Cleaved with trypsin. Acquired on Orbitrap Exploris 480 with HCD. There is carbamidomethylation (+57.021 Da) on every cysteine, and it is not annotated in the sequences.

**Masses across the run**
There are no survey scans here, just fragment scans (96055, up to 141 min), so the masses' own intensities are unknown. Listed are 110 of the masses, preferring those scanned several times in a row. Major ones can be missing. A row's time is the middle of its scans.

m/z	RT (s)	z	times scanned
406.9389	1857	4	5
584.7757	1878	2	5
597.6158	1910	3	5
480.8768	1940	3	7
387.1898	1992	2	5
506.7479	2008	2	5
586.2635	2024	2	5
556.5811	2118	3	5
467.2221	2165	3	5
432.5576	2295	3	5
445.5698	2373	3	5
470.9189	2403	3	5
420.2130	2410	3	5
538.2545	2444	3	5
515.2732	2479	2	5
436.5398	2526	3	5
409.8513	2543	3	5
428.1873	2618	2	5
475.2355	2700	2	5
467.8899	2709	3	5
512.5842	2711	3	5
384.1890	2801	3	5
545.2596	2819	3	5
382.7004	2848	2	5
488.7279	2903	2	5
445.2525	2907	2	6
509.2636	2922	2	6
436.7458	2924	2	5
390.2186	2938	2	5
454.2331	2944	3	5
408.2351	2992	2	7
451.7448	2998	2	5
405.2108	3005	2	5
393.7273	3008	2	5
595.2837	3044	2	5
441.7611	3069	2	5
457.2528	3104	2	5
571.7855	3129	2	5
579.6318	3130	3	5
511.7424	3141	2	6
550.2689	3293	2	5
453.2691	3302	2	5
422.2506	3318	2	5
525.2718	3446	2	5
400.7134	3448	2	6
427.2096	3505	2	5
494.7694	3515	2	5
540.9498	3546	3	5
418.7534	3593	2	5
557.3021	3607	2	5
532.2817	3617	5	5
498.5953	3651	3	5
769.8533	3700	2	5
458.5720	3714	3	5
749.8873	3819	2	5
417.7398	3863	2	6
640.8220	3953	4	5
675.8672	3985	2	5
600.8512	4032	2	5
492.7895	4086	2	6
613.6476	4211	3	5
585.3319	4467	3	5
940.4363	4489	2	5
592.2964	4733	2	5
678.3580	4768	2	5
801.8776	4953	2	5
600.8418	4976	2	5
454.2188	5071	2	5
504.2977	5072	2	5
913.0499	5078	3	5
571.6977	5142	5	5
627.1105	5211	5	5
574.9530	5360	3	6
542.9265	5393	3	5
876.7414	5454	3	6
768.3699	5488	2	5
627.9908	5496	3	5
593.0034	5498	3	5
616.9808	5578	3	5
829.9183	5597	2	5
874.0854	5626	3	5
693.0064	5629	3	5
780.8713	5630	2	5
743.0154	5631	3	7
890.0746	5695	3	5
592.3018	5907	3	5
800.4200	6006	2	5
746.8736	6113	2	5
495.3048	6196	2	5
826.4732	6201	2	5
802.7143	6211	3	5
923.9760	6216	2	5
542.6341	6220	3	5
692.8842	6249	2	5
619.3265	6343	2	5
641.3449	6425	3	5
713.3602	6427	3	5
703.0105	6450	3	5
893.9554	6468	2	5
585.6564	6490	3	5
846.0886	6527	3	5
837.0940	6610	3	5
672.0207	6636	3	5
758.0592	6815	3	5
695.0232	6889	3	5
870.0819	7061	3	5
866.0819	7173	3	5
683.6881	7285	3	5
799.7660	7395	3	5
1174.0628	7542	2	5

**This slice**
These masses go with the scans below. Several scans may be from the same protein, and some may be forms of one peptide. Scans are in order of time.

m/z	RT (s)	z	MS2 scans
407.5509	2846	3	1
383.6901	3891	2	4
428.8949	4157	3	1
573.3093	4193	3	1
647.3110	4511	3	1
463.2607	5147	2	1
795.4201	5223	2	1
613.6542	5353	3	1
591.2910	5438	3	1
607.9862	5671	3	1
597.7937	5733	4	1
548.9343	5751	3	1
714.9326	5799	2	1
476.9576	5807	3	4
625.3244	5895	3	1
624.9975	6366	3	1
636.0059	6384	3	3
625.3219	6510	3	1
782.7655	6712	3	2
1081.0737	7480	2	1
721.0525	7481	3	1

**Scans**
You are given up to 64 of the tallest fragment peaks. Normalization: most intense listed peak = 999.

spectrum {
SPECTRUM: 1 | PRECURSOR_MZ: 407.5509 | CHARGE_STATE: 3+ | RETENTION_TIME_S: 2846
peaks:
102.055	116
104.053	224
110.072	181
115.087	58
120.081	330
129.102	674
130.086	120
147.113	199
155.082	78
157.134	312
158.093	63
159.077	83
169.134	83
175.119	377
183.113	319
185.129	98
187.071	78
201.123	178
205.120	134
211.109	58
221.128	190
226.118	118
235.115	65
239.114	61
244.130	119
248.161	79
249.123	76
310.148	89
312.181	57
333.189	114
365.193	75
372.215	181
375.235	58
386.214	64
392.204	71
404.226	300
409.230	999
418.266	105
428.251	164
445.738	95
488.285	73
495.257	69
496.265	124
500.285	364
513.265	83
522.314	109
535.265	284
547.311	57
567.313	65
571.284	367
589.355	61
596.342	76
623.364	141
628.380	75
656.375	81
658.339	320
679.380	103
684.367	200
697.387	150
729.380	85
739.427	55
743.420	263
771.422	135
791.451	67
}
ID: EVTFDKPVER picked at isotope +1
Estimated confidence: 85%
Close rivals: n/a
Protein: Substrate-binding ferrisiderophore receptor (RL2713, Q1MFS1, Rhizobium johnstonii)
Assigned peaks:
175.119,y1
500.285,y4
120.081,imm F
201.123,a2
496.265,y8++
102.055,a1
445.738,y7++
628.380,y5
158.093,y1-NH3
211.109,b2-H2O

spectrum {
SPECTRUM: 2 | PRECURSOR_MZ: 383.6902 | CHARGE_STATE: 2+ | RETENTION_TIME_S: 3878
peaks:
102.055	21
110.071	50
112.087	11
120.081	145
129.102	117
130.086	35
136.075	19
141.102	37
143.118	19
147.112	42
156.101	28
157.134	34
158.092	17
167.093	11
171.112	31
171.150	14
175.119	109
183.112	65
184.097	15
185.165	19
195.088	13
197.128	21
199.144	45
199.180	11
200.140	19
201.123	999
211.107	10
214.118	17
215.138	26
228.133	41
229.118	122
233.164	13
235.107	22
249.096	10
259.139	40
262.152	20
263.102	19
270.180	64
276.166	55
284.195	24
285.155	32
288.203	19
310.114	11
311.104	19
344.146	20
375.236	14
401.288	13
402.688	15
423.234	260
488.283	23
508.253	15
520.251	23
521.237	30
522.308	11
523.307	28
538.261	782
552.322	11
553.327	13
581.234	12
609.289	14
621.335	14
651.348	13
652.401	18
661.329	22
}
ID: none found

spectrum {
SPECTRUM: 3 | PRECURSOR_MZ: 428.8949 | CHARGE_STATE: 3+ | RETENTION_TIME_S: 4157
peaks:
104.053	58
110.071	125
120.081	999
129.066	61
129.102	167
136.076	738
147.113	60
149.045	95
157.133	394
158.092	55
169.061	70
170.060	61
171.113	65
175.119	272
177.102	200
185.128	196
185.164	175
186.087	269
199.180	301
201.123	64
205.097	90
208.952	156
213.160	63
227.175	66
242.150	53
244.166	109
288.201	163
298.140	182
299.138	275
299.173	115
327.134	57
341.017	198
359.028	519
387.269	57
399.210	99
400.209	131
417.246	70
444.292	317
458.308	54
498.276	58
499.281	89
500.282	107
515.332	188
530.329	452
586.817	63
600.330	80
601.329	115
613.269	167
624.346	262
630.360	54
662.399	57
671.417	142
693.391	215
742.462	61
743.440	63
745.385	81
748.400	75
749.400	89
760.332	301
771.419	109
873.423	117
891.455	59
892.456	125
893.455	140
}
ID: ILGQIFGHEDR
Estimated confidence: 99%
Close rivals: n/a
Protein: Substrate-binding ferrisiderophore receptor (RL2713, Q1MFS1, Rhizobium johnstonii)
Assigned peaks:
120.081,imm F
199.180,a2
760.332,y6
175.119,y1
613.269,y5
110.071,imm H
873.423,y7
299.173,int(LGQ)
227.175,b2
158.092,y1-NH3
Likely co-fragmented peptide: LGRPAEFAGLVR/3 at m/z 429.25, with b2 171.113, y3 387.269, y4 444.292, y5 515.332, b6 624.346, y6 662.399, b7 771.419

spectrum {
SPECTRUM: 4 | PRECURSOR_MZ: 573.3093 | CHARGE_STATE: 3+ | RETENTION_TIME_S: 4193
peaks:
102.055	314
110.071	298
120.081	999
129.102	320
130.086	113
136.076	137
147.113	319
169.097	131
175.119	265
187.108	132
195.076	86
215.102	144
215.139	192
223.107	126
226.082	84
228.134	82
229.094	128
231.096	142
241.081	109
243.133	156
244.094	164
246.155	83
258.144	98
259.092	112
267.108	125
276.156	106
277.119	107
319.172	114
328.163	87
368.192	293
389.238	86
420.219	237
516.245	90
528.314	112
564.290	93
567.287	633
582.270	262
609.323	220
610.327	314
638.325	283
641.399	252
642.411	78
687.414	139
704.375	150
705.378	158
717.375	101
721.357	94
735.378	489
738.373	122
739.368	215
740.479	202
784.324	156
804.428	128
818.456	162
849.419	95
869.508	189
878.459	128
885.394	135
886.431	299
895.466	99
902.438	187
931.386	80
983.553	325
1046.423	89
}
ID: KALNTLVENPAFTGSR
Estimated confidence: 99%
Close rivals: n/a
Protein: Substrate-binding ferrisiderophore receptor (RL2713, Q1MFS1, Rhizobium johnstonii)
Assigned peaks:
120.081,imm F
567.287,y5
735.378,y7
983.553,b9
102.055,imm E
368.192,y7++
638.325,y6
175.119,y1
641.399,b6
420.219,y4
869.508,b8
319.172,y3
528.314,b5
849.419,y8

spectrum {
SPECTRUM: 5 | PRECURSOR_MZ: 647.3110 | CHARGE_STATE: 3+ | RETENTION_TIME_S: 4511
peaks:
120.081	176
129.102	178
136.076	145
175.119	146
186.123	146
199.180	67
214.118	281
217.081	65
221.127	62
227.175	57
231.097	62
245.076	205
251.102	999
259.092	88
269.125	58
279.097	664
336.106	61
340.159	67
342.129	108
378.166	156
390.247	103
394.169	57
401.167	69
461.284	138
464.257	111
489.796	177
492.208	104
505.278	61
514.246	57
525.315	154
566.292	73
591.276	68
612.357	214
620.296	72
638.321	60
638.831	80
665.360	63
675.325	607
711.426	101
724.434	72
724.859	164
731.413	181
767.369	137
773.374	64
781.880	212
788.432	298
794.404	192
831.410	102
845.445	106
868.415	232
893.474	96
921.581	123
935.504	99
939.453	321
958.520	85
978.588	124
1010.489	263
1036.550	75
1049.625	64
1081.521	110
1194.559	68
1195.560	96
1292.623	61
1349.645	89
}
ID: DYVNVGPNAAATFDDSRK
Estimated confidence: 99%
Close rivals: n/a
Protein: Substrate-binding ferrisiderophore receptor (RL2713, Q1MFS1, Rhizobium johnstonii)
Assigned peaks:
251.102,a2
279.097,b2
675.325,y13++
939.453,y8
214.118,int(VN)
1010.489,y9
868.415,y7
781.880,y15++
129.102,y1-H2O
120.081,imm F
724.859,y14++
378.166,b3
186.123,int(VN-CO)
136.076,imm Y
767.369,y6
1081.521,y10
492.208,b4
390.247,y3
831.410,y16++
1195.560,y11
1349.645,y13
620.296,y5
591.276,b5
340.159,int(GPNA)
773.374,y15-NH3++
1292.623,y12
505.278,y4
269.125,int(GPN)
Likely co-fragmented peptide: EETFGPAVGIM(+15.99)K/2 at m/z 647.82, with b2 259.092, y7 731.413, y8 788.432, y9 935.504, y10 1036.550

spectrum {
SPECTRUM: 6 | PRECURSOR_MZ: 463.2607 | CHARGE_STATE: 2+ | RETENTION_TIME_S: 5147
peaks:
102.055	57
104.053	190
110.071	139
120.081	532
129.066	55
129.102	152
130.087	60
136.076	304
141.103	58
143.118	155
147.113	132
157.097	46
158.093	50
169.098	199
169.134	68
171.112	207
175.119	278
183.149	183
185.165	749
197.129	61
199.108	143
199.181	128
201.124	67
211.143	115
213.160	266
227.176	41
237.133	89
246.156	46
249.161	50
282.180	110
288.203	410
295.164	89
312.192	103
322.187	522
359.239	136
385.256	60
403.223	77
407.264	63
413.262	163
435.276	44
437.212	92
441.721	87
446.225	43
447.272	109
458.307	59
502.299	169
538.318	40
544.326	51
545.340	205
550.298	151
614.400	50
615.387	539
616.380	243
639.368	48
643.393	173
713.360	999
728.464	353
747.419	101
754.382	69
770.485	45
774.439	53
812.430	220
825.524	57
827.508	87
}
ID: IVYIDFR
Estimated confidence: 99%
Close rivals: n/a
Protein: Substrate-binding ferrisiderophore receptor (RL2713, Q1MFS1, Rhizobium johnstonii)
Assigned peaks:
713.360,y5
185.165,a2
120.081,imm F
322.187,y2
136.076,imm Y
175.119,y1
213.160,b2
812.430,y6
550.298,y4
437.212,y3
158.093,y1-NH3
Likely co-fragmented peptide: VHPLPVMASVLAR/3 at m/z 463.94, with b2 237.133, y2 246.156, y3 359.239, b4 447.272, y4 458.307, b5 544.326, y5 545.340, y6 616.380, b6 643.393, y7 747.419

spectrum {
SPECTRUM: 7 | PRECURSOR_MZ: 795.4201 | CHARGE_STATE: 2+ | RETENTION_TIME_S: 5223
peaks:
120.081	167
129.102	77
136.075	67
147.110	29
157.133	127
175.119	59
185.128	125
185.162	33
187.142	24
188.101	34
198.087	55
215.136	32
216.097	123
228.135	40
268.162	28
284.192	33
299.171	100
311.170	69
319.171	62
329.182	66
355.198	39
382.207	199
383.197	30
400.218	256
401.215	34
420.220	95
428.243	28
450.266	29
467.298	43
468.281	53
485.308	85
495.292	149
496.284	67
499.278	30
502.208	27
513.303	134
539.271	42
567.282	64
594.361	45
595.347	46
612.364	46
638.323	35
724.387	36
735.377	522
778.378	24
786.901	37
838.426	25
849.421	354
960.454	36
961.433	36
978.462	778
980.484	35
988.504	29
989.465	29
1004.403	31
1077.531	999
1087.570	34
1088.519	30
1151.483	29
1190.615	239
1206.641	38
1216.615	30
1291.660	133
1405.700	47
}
Against scan 4, this peptide measures about 128.08 Da lighter. Recurring here: scan 4's y1, y3, y4, y5, y6, y7 and y8.
ID: ALNTLVENPAFTGSR
Estimated confidence: 99%
Close rivals: n/a
Protein: Substrate-binding ferrisiderophore receptor (RL2713, Q1MFS1, Rhizobium johnstonii)
Assigned peaks:
1077.531,y10
978.462,y9
735.377,y7
849.421,y8
400.218,b4
1190.615,y11
382.207,b4-H2O
120.081,imm F
495.292,b5-H2O
513.303,b5
1291.660,y12
157.133,a2
185.128,b2
216.097,int(NT)
299.171,b3
420.220,y4
485.308,a5
311.170,int(LNT-H2O)
329.182,int(LNT)
567.282,y5
319.171,y3
175.119,y1
198.087,int(NT-H2O)
1405.700,y13
595.347,b6-NH3
612.364,b6
594.361,b6-H2O
539.271,y10++
228.135,int(LN)
786.901,precursor-NH3++
961.433,y9-NH3
960.454,y9-H2O
724.387,b7-NH3
638.323,y6
188.101,int(NT-CO)
838.426,b8-NH3

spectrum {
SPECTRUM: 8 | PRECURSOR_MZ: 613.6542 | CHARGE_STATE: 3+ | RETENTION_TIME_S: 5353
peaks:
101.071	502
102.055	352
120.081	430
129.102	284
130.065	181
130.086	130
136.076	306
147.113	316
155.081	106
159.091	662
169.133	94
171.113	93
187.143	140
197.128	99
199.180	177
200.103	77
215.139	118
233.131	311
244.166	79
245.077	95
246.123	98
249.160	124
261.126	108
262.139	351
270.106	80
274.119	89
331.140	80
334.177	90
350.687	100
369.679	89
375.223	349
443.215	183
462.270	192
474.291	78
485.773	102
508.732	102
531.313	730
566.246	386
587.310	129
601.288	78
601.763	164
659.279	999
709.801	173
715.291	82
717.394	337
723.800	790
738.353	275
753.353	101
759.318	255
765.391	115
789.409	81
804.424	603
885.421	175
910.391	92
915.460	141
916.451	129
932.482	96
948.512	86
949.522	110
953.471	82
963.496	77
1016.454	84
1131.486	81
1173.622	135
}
ID: M(+15.99)LYAVAPIEKEDPFAK picked at isotope +1
Estimated confidence: 55%
Close rivals: n/a
Protein: Substrate-binding ferrisiderophore receptor (RL2713, Q1MFS1, Rhizobium johnstonii), if the peptide is right
Assigned peaks:
120.081,imm F
102.055,imm E
147.113,y1
233.131,a2
136.076,imm Y
129.102,y1-H2O
462.270,y4
1173.622,y10
130.086,y1-NH3
587.310,y10++
261.126,b2
197.128,b2-CH4SO
789.409,y14++

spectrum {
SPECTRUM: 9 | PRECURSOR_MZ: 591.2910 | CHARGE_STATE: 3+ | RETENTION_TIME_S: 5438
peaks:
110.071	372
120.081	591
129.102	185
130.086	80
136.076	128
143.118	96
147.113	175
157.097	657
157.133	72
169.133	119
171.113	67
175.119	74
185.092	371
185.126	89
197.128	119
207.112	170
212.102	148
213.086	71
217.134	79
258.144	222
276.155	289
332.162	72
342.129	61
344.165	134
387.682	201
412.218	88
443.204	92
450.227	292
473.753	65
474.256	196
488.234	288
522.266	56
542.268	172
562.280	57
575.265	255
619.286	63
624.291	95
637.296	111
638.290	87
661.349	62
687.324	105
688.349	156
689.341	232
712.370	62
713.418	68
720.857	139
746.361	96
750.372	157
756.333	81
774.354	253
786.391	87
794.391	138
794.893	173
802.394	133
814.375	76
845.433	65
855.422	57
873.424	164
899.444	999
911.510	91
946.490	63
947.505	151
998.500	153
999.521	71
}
ID: SPFGTFHVPNISPDEK
Estimated confidence: 99%
Close rivals: n/a
Protein: Diheme cytochrome c (cycG, Q1MJL6, Rhizobium johnstonii)
Assigned peaks:
899.444,y8
157.097,a2
120.081,imm F
110.071,imm H
185.092,b2
450.227,y8++
276.155,y2
488.234,y4
575.265,y5
774.354,b7
258.144,y2-H2O
387.682,b7++
129.102,y1-H2O
147.113,y1
794.893,y14++ iso1
873.424,b8
688.349,y6
212.102,int(PN)
720.857,y13++
794.391,y14++
802.394,y7
197.128,int(VP)
169.133,int(VP-CO)
637.296,b6
687.324,int(PFGTFH)
746.361,a7
443.204,int(GTFH)
412.218,int(PNIS)
130.086,y1-NH3
332.162,b3
213.086,int(PD)
845.433,a8
619.286,b6-H2O
342.129,int(PDE)
562.280,y15+++

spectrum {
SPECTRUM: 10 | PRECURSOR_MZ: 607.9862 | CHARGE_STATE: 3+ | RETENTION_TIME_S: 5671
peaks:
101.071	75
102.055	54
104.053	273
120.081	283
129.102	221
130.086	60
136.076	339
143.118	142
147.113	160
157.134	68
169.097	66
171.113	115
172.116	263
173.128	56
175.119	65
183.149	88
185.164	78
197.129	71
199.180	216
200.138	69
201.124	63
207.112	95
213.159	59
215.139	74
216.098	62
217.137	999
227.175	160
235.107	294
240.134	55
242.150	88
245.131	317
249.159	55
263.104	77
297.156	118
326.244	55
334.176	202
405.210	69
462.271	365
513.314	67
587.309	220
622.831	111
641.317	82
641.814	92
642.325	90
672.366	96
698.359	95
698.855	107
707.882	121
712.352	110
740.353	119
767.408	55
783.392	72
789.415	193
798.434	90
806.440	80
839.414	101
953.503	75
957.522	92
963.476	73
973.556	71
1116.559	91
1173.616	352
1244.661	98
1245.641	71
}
ID: MLYAVAPIEKEDPFAK
Estimated confidence: 99%
Close rivals: n/a
Protein: Substrate-binding ferrisiderophore receptor (RL2713, Q1MFS1, Rhizobium johnstonii)
Assigned peaks:
217.137,a2
462.271,y4
1173.616,y10
136.076,imm Y
245.131,b2
235.107,int(YA)
120.081,imm F
104.053,imm M
129.102,y1-H2O
587.309,y10++
334.176,int(YAV)
789.415,y14++
147.113,y1
143.118,int(AV-CO)
707.882,y13++
171.113,int(AV)
622.831,y11++
712.352,int(PIEKED)
1244.661,y11
672.366,y12++
207.112,int(YA-CO)
242.150,int(AVA)
963.476,y8
1245.641,b11
405.210,int(YAVA)
200.138,y2-H2O
169.097,int(AP)
201.124,y2-NH3
130.086,y1-NH3
102.055,imm E

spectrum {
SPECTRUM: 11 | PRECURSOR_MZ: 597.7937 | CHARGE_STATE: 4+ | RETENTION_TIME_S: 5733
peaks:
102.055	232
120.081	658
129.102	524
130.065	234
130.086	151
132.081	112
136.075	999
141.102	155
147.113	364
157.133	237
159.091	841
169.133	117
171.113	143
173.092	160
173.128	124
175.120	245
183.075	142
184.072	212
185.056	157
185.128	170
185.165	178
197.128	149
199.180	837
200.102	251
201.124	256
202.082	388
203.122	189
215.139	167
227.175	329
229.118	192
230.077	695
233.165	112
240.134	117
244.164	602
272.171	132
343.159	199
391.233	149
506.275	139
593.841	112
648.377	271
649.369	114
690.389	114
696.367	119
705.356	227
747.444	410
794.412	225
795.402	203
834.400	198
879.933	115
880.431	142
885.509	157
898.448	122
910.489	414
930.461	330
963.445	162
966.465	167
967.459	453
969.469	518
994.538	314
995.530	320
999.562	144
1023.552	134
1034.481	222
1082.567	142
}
ID: NDLWTTDKDGFNAYVEKFPK
Estimated confidence: 99%
Close rivals: n/a
Protein: Substrate-binding ferrisiderophore receptor (RL2713, Q1MFS1, Rhizobium johnstonii)
Assigned peaks:
136.075,imm Y
159.091,imm W
230.077,b2
120.081,imm F
244.164,y2
129.102,y1-H2O
910.489,y7
747.444,y6
202.082,a2
147.113,y1
930.461,y16++
648.377,y5
102.055,imm E
343.159,b3
130.086,y1-NH3
391.233,y3
880.431,y15++ iso1
879.933,y15++
Likely co-fragmented peptide: NSNVMTIAEESTSWPK/3 at m/z 598.61, with y6 705.356, y7 834.400, y8 963.445, y9 1034.481

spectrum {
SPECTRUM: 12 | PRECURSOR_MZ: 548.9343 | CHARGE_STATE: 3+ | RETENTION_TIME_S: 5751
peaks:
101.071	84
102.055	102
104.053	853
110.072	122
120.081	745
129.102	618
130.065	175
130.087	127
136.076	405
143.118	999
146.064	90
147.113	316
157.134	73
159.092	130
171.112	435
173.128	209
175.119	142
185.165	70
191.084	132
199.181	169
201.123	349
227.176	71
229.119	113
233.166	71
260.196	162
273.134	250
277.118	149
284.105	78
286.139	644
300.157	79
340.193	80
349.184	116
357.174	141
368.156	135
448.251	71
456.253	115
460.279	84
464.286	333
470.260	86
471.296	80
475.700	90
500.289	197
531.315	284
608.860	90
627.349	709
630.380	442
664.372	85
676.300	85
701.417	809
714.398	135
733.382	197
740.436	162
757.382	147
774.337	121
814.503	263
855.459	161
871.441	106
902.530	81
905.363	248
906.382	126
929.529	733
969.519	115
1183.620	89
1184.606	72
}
ID: MSDKDVNDLYGFLK
Estimated confidence: 99%
Close rivals: n/a
Protein: Diheme cytochrome c (cycG, Q1MJL6, Rhizobium johnstonii)
Assigned peaks:
104.053,imm M
120.081,imm F
627.349,y5
129.102,y1-H2O
136.076,imm Y
464.286,y4
147.113,y1
905.363,b8
740.436,y6
260.196,y2
855.459,y7
757.382,y13++
191.084,a2
130.087,y1-NH3
969.519,y8
1183.620,y10
676.300,b6

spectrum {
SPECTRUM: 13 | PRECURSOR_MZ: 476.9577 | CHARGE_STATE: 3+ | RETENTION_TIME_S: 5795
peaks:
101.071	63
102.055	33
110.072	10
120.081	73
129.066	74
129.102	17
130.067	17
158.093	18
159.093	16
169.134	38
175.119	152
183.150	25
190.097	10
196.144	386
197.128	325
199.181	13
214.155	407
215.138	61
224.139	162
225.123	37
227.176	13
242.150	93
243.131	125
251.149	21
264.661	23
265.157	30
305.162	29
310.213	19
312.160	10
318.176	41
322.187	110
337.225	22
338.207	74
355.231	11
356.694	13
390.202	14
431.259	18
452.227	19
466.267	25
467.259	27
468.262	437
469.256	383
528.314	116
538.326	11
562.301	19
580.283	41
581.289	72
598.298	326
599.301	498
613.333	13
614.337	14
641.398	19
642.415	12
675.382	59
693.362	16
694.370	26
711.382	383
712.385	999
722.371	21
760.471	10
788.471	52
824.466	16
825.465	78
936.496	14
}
ID: LHPDVLLLPIGNK
Estimated confidence: 90%
Close rivals: n/a
Protein: Substrate-binding ferrisiderophore receptor (RL2713, Q1MFS1, Rhizobium johnstonii)
Assigned peaks:
528.314,y5
675.382,b6
788.471,b7
318.176,y3
264.661,y5++
251.149,b2
562.301,b5
641.398,y6
431.259,y4
129.102,y1-H2O
110.072,imm H
760.471,a7
Likely co-fragmented peptide: QILEFFR/2 at m/z 476.77, with y1 175.119, b2 242.150, y2 322.187, b3 355.231, y3 469.256, y4 598.298, y5 711.382, y6 824.466

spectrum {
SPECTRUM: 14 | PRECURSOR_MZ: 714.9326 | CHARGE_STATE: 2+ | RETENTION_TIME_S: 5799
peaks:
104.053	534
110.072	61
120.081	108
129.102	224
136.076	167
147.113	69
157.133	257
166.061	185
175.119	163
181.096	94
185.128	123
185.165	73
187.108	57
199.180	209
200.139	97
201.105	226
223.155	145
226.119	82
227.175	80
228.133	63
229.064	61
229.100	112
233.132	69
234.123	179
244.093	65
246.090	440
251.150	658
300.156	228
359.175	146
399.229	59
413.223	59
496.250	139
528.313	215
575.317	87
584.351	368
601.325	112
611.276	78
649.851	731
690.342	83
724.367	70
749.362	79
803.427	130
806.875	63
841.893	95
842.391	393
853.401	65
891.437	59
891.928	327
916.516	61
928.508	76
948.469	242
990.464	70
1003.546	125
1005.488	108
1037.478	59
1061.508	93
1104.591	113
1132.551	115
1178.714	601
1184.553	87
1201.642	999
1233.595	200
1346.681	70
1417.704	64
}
ID: LHPDVLLLPIGNK
Estimated confidence: 90%
Close rivals: n/a
Protein: Substrate-binding ferrisiderophore receptor (RL2713, Q1MFS1, Rhizobium johnstonii)
Assigned peaks:
251.150,b2
1178.714,y11
129.102,y1-H2O
528.313,y5
223.155,a2
147.113,y1
110.072,imm H
Likely co-fragmented peptide: MNLVADRFPGADEIDSAYR/3 at m/z 714.01, with y1 175.119, b2 246.090, b3 359.175, y4 496.250, y5 611.276, y6 724.367, y7 853.401

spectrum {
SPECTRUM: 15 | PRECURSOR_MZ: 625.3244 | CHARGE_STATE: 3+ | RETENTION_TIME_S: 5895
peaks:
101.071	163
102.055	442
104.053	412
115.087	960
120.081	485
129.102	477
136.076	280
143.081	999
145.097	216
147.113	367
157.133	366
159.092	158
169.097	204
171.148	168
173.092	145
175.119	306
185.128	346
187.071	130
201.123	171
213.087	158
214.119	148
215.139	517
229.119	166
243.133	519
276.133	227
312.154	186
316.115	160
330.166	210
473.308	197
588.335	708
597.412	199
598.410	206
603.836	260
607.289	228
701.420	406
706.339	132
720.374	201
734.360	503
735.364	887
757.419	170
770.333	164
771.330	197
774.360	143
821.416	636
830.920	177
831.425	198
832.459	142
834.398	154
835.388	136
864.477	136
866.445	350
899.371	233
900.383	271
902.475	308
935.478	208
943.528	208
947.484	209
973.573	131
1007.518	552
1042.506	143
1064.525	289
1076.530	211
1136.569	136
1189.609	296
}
ID: AAADEVKLEDMLN(+0.98)GIGVK
Estimated confidence: 99%
Close rivals: n/a
Protein: Substrate-binding ferrisiderophore receptor (RL2713, Q1MFS1, Rhizobium johnstonii)
Assigned peaks:
143.081,b2
115.087,a2
588.335,y6
129.102,y1-H2O
102.055,imm E
104.053,imm M
701.420,y7
147.113,y1
866.445,y16++
1189.609,y11
1076.530,y10
947.484,y9
831.425,y15++ iso1
473.308,y5
830.920,y15++
316.115,int(ADE)
214.119,b3
1042.506,b10
832.459,y8

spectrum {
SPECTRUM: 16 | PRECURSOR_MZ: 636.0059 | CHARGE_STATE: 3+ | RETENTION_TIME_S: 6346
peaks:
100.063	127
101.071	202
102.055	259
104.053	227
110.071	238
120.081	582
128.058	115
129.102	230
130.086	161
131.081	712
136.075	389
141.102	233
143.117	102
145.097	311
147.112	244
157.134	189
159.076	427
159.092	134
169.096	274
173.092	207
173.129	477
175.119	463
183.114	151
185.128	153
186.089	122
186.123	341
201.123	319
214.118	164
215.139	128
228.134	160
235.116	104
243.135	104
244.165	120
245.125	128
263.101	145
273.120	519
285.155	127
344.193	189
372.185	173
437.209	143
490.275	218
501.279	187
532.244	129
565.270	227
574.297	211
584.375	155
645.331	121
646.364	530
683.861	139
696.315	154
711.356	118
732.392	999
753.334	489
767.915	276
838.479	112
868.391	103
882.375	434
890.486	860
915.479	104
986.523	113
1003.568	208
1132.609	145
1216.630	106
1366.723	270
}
ID: SANVAPPHELPFPFNIR
Estimated confidence: 99%
Close rivals: n/a
Protein: Diheme cytochrome c (cycG, Q1MJL6, Rhizobium johnstonii)
Assigned peaks:
732.392,y12++
890.486,y7
131.081,a2
120.081,imm F
646.364,y5
273.120,b3
175.119,y1
159.076,b2
186.123,int(NV-CO)
767.915,y13++
169.096,int(AP)
1366.723,y11
102.055,imm E
110.071,imm H
141.102,int(AP-CO)
574.297,int(PPHEL)
1003.568,y8
344.193,a4
372.185,b4
214.118,int(NV)
228.134,int(NI)
1132.609,y9
683.861,y11++
245.125,a3
215.139,int(EL-CO)
285.155,int(ANV)
186.089,int(AN)
243.135,int(EL)
235.116,int(PH)

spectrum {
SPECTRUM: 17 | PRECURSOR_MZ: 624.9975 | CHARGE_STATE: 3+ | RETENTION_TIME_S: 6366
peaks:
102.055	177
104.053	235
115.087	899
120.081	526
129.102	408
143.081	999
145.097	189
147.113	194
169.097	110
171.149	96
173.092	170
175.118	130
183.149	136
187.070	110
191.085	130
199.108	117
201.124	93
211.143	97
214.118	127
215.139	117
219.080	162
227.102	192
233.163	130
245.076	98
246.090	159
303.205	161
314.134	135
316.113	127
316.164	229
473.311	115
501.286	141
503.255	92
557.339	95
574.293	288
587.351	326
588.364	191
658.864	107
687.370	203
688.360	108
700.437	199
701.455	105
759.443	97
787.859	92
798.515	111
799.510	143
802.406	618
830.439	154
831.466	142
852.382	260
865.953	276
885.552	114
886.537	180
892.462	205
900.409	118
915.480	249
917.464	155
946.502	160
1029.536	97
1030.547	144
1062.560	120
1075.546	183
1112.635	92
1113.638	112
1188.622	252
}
Against scan 15, this peptide measures about 0.98 Da lighter. Recurring here: scan 15's b2, b3, y1 and y5. Moved by the same mass: scan 15's y6 to 587.351, y7 to 700.437, y8 to 831.466, y9 to 946.502, y10 to 1075.546.
ID: AAADEVKLEDMLNGIGVK
Estimated confidence: 99%
Close rivals: n/a
Protein: Substrate-binding ferrisiderophore receptor (RL2713, Q1MFS1, Rhizobium johnstonii)
Assigned peaks:
143.081,b2
115.087,a2
129.102,y1-H2O
587.351,y6
865.953,y16++
1188.622,y11
104.053,imm M
892.462,y17-H2O++
700.437,y7
147.113,y1
1075.546,y10
102.055,imm E
303.205,y3
946.502,y9
830.439,y15++
831.466,y8
214.118,b3
316.113,int(ADE)
473.311,y5
658.864,y12++
Likely co-fragmented peptide: VSFIDIAEAAGR/2 at m/z 624.83, with y1 175.118, y5 503.255, y6 574.293, y8 802.406, y10 1062.560

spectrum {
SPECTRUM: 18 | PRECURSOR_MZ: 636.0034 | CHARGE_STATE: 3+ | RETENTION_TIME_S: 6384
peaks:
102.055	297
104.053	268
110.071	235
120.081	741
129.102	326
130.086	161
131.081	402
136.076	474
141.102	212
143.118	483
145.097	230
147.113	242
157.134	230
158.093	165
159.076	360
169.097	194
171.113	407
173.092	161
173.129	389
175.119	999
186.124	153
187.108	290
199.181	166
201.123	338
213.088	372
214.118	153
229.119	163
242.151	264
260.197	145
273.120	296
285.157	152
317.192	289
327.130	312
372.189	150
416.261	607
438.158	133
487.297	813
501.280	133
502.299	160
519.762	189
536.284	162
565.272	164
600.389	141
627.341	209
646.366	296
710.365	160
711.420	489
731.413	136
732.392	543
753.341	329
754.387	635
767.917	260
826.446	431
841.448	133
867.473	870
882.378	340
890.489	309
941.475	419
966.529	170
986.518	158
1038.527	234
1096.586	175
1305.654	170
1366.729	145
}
Same precursor as scan 16. The peaks in common include that scan's b3, b4, y1, y5, y7, y11, y12++ and y13++.
ID: SANVAPPHELPFPFNIR
Estimated confidence: 99%
Close rivals: n/a
Protein: Diheme cytochrome c (cycG, Q1MJL6, Rhizobium johnstonii)
Assigned peaks:
175.119,y1
120.081,imm F
732.392,y12++
131.081,a2
159.076,b2
890.489,y7
102.055,imm E
273.120,b3
646.366,y5
767.917,y13++
110.071,imm H
158.093,y1-NH3
285.157,int(ANV)
372.189,b4
1366.729,y11

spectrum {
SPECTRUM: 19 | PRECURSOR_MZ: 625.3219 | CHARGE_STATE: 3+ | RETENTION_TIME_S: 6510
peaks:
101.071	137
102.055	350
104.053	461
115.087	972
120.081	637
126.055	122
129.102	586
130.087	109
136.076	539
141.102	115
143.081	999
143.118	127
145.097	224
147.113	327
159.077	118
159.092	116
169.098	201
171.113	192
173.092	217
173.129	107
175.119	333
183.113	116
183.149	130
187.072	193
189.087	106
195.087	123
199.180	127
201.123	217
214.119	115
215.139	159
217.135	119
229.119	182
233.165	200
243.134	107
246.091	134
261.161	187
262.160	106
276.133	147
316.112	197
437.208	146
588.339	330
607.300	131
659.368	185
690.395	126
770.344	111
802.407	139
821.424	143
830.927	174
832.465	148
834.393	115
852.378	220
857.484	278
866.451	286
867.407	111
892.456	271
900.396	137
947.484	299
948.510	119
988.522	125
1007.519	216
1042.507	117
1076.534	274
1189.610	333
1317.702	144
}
Same precursor as scan 15, but 10 min later. Shared peaks include scan 15's y1, y6, y8, y9, y10, y11, y15++ and y16++.
ID: AAADEVKLEDMLN(+0.98)GIGVK
Estimated confidence: 90%
Close rivals: n/a
Protein: Substrate-binding ferrisiderophore receptor (RL2713, Q1MFS1, Rhizobium johnstonii)
Assigned peaks:
143.081,b2
115.087,a2
129.102,y1-H2O
104.053,imm M
102.055,imm E
1189.610,y11
588.339,y6
147.113,y1
947.484,y9
866.451,y16++
1076.534,y10
316.112,int(ADE)
659.368,y12++
830.927,y15++
832.465,y8
1317.702,y12
1042.507,b10
214.119,b3
130.087,y1-NH3

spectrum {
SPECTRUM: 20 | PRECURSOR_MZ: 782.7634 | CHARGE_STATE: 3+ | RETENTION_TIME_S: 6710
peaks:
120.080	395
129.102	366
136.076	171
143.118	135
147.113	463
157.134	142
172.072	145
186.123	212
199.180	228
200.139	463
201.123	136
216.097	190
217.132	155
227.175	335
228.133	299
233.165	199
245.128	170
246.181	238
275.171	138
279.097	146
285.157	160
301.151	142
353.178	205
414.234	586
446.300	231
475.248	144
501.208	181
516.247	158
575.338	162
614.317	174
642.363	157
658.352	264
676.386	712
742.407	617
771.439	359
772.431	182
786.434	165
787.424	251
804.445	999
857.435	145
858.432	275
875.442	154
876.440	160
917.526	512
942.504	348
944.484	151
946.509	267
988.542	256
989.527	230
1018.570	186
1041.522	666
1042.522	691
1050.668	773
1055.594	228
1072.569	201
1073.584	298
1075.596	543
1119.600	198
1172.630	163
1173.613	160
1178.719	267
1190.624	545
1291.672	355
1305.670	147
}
ID: GKDLPFLGNLTDGTLQTETVVK
Estimated confidence: 90%
Close rivals: n/a
Protein: Substrate-binding ferrisiderophore receptor (RL2713, Q1MFS1, Rhizobium johnstonii)
Assigned peaks:
804.445,y7
676.386,y6
1042.522,b20-NH3++
414.234,b4
1190.624,y11
1075.596,y10
917.526,y8
147.113,y1
120.080,imm F
129.102,y1-H2O
771.439,b7
1291.672,y12
942.504,b9
658.352,b6
787.424,y7-NH3
246.181,y2
446.300,y4
1055.594,b10
186.123,b2
1018.570,y9
245.128,int(PF)
786.434,y7-H2O
575.338,y5
285.157,int(LGN)
642.363,int(PFLGNL)
217.132,int(PF-CO)
172.072,int(GN)
301.151,b3
201.123,int(TV)
Likely co-fragmented peptide: QVAAYVWGLTNTPSDPGLAEAGK/3 at m/z 782.39, with b2 228.133, y3 275.171, y5 475.248, y8 742.407, y9 857.435, b8 875.442, y11 1041.522

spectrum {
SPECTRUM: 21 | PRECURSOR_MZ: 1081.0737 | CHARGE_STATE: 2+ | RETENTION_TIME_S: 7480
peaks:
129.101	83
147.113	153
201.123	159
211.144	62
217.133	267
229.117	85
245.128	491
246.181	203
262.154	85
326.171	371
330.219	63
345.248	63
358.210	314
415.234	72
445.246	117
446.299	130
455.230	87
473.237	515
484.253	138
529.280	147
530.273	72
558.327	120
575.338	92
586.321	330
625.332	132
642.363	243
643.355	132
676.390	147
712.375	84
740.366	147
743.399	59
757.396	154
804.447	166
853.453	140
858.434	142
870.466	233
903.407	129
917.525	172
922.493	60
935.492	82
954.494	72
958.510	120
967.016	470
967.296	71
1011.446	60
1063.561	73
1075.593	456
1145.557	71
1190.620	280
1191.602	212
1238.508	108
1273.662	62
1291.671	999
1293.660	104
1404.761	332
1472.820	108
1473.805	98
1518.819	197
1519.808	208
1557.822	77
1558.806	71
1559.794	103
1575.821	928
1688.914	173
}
Against scan 20, this peptide measures about 185.14 Da lighter. Shared peaks include scan 20's y4, y5, y6, y7, y8, y10, y11 and y12. Shifted by that mass: that scan's b10 to 870.466 (b8 here).
ID: DLPFLGNLTDGTLQTETVVK
Estimated confidence: 99%
Close rivals: n/a
Protein: Substrate-binding ferrisiderophore receptor (RL2713, Q1MFS1, Rhizobium johnstonii)
Assigned peaks:
1291.671,y12
1575.821,y15
473.237,b4
245.128,int(PF)
967.016,y18++
1075.593,y10
326.171,b3
1404.761,y13
586.321,b5
358.210,int(LPF)
1190.620,y11
217.133,int(PF-CO)
642.363,int(PFLGNL)
870.466,b8
246.181,y2
1518.819,y14
1688.914,y16
917.525,y8
804.447,y7
201.123,a2
757.396,b7
147.113,y1
529.280,int(PFLGN)
740.366,b7-NH3
676.390,y6
853.453,b8-NH3
625.332,b6-H2O
643.355,b6
446.299,y4
558.327,a5
958.510,y18-NH3++
445.246,a4
575.338,y5
455.230,b4-H2O
229.117,b2
129.101,y1-H2O
1557.822,y15-H2O
954.494,b9-NH3
415.234,int(PFLG)
1558.806,y15-NH3
345.248,y3
211.144,int(LP)
1273.662,y12-H2O

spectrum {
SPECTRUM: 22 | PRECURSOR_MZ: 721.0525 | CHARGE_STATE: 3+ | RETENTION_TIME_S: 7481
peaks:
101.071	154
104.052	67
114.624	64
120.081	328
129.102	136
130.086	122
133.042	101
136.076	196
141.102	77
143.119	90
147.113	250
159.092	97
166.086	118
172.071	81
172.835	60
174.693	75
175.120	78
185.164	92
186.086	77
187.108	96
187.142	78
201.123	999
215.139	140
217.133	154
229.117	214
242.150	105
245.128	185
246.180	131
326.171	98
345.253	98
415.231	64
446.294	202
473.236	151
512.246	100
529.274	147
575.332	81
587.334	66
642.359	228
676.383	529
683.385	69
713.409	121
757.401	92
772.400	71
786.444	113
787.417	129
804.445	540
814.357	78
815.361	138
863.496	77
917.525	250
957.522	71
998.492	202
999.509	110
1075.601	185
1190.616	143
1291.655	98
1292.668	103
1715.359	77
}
The same neutral mass as scan 21, in a different charge state and at about the same time. Recurring here: that scan's y4, y5, y6, y7, y8, y10, y11 and y12.
ID: DLPFLGNLTDGTLQTETVVK
Estimated confidence: 99%
Close rivals: n/a
Protein: Substrate-binding ferrisiderophore receptor (RL2713, Q1MFS1, Rhizobium johnstonii)
Assigned peaks:
201.123,a2
804.445,y7
676.383,y6
120.081,imm F
917.525,y8
147.113,y1
642.359,int(PFLGNL)
229.117,b2
446.294,y4
245.128,int(PF)
1075.601,y10
217.133,int(PF-CO)
101.071,imm Q
473.236,b4
529.274,int(PFLGN)
1190.616,y11
215.139,y4-NH3++
129.102,y1-H2O
246.180,y2
787.417,y7-NH3
130.086,y1-NH3
786.444,y7-H2O
242.150,int(LQ)
1292.668,y12 iso1
1291.655,y12
345.253,y3
326.171,b3
757.401,b7
172.071,int(GN)
575.332,y5
415.231,int(PFLG)

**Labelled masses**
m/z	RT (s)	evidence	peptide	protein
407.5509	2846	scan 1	EVTFDKPVER picked at isotope +1	Substrate-binding ferrisiderophore receptor (Q1MFS1)
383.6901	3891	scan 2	unknown	-
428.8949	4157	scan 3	ILGQIFGHEDR	Substrate-binding ferrisiderophore receptor (Q1MFS1)
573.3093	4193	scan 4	KALNTLVENPAFTGSR	Substrate-binding ferrisiderophore receptor (Q1MFS1)
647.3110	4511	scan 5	DYVNVGPNAAATFDDSRK	Substrate-binding ferrisiderophore receptor (Q1MFS1)
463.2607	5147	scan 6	IVYIDFR	Substrate-binding ferrisiderophore receptor (Q1MFS1)
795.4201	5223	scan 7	ALNTLVENPAFTGSR	Substrate-binding ferrisiderophore receptor (Q1MFS1)
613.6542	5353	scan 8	M(+15.99)LYAVAPIEKEDPFAK picked at isotope +1 (uncertain)	Substrate-binding ferrisiderophore receptor (Q1MFS1), if the peptide is right
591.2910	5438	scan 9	SPFGTFHVPNISPDEK	cycG
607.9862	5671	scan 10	MLYAVAPIEKEDPFAK	Substrate-binding ferrisiderophore receptor (Q1MFS1)
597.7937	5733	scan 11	NDLWTTDKDGFNAYVEKFPK	Substrate-binding ferrisiderophore receptor (Q1MFS1)
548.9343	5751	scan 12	MSDKDVNDLYGFLK	cycG
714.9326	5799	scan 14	LHPDVLLLPIGNK	Substrate-binding ferrisiderophore receptor (Q1MFS1)
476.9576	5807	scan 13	LHPDVLLLPIGNK	Substrate-binding ferrisiderophore receptor (Q1MFS1)
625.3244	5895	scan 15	AAADEVKLEDMLN(+0.98)GIGVK	Substrate-binding ferrisiderophore receptor (Q1MFS1)
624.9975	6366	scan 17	AAADEVKLEDMLNGIGVK	Substrate-binding ferrisiderophore receptor (Q1MFS1)
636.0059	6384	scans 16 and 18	SANVAPPHELPFPFNIR	cycG
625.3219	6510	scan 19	AAADEVKLEDMLN(+0.98)GIGVK	Substrate-binding ferrisiderophore receptor (Q1MFS1)
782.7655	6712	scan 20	GKDLPFLGNLTDGTLQTETVVK	Substrate-binding ferrisiderophore receptor (Q1MFS1)
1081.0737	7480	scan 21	DLPFLGNLTDGTLQTETVVK	Substrate-binding ferrisiderophore receptor (Q1MFS1)
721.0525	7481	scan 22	DLPFLGNLTDGTLQTETVVK	Substrate-binding ferrisiderophore receptor (Q1MFS1)

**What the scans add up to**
- Scans 1, 3, 4, 5, 6, 7, 10, 11, 13, 14, 15, 17, 19, 20, 21 and 22: 12 peptides of Substrate-binding ferrisiderophore receptor (RL2713, Q1MFS1, Rhizobium johnstonii). These scans cover residues 36-45, 53-68, 74-153, 166-176 and 277-309 of its 378 residues. Scan 8 may belong here too.
- Scans 9, 12, 16 and 18: 3 peptides of Diheme cytochrome c (cycG, Q1MJL6, Rhizobium johnstonii). These scans cover residues 82-97, 135-148 and 153-169 of its 304 residues.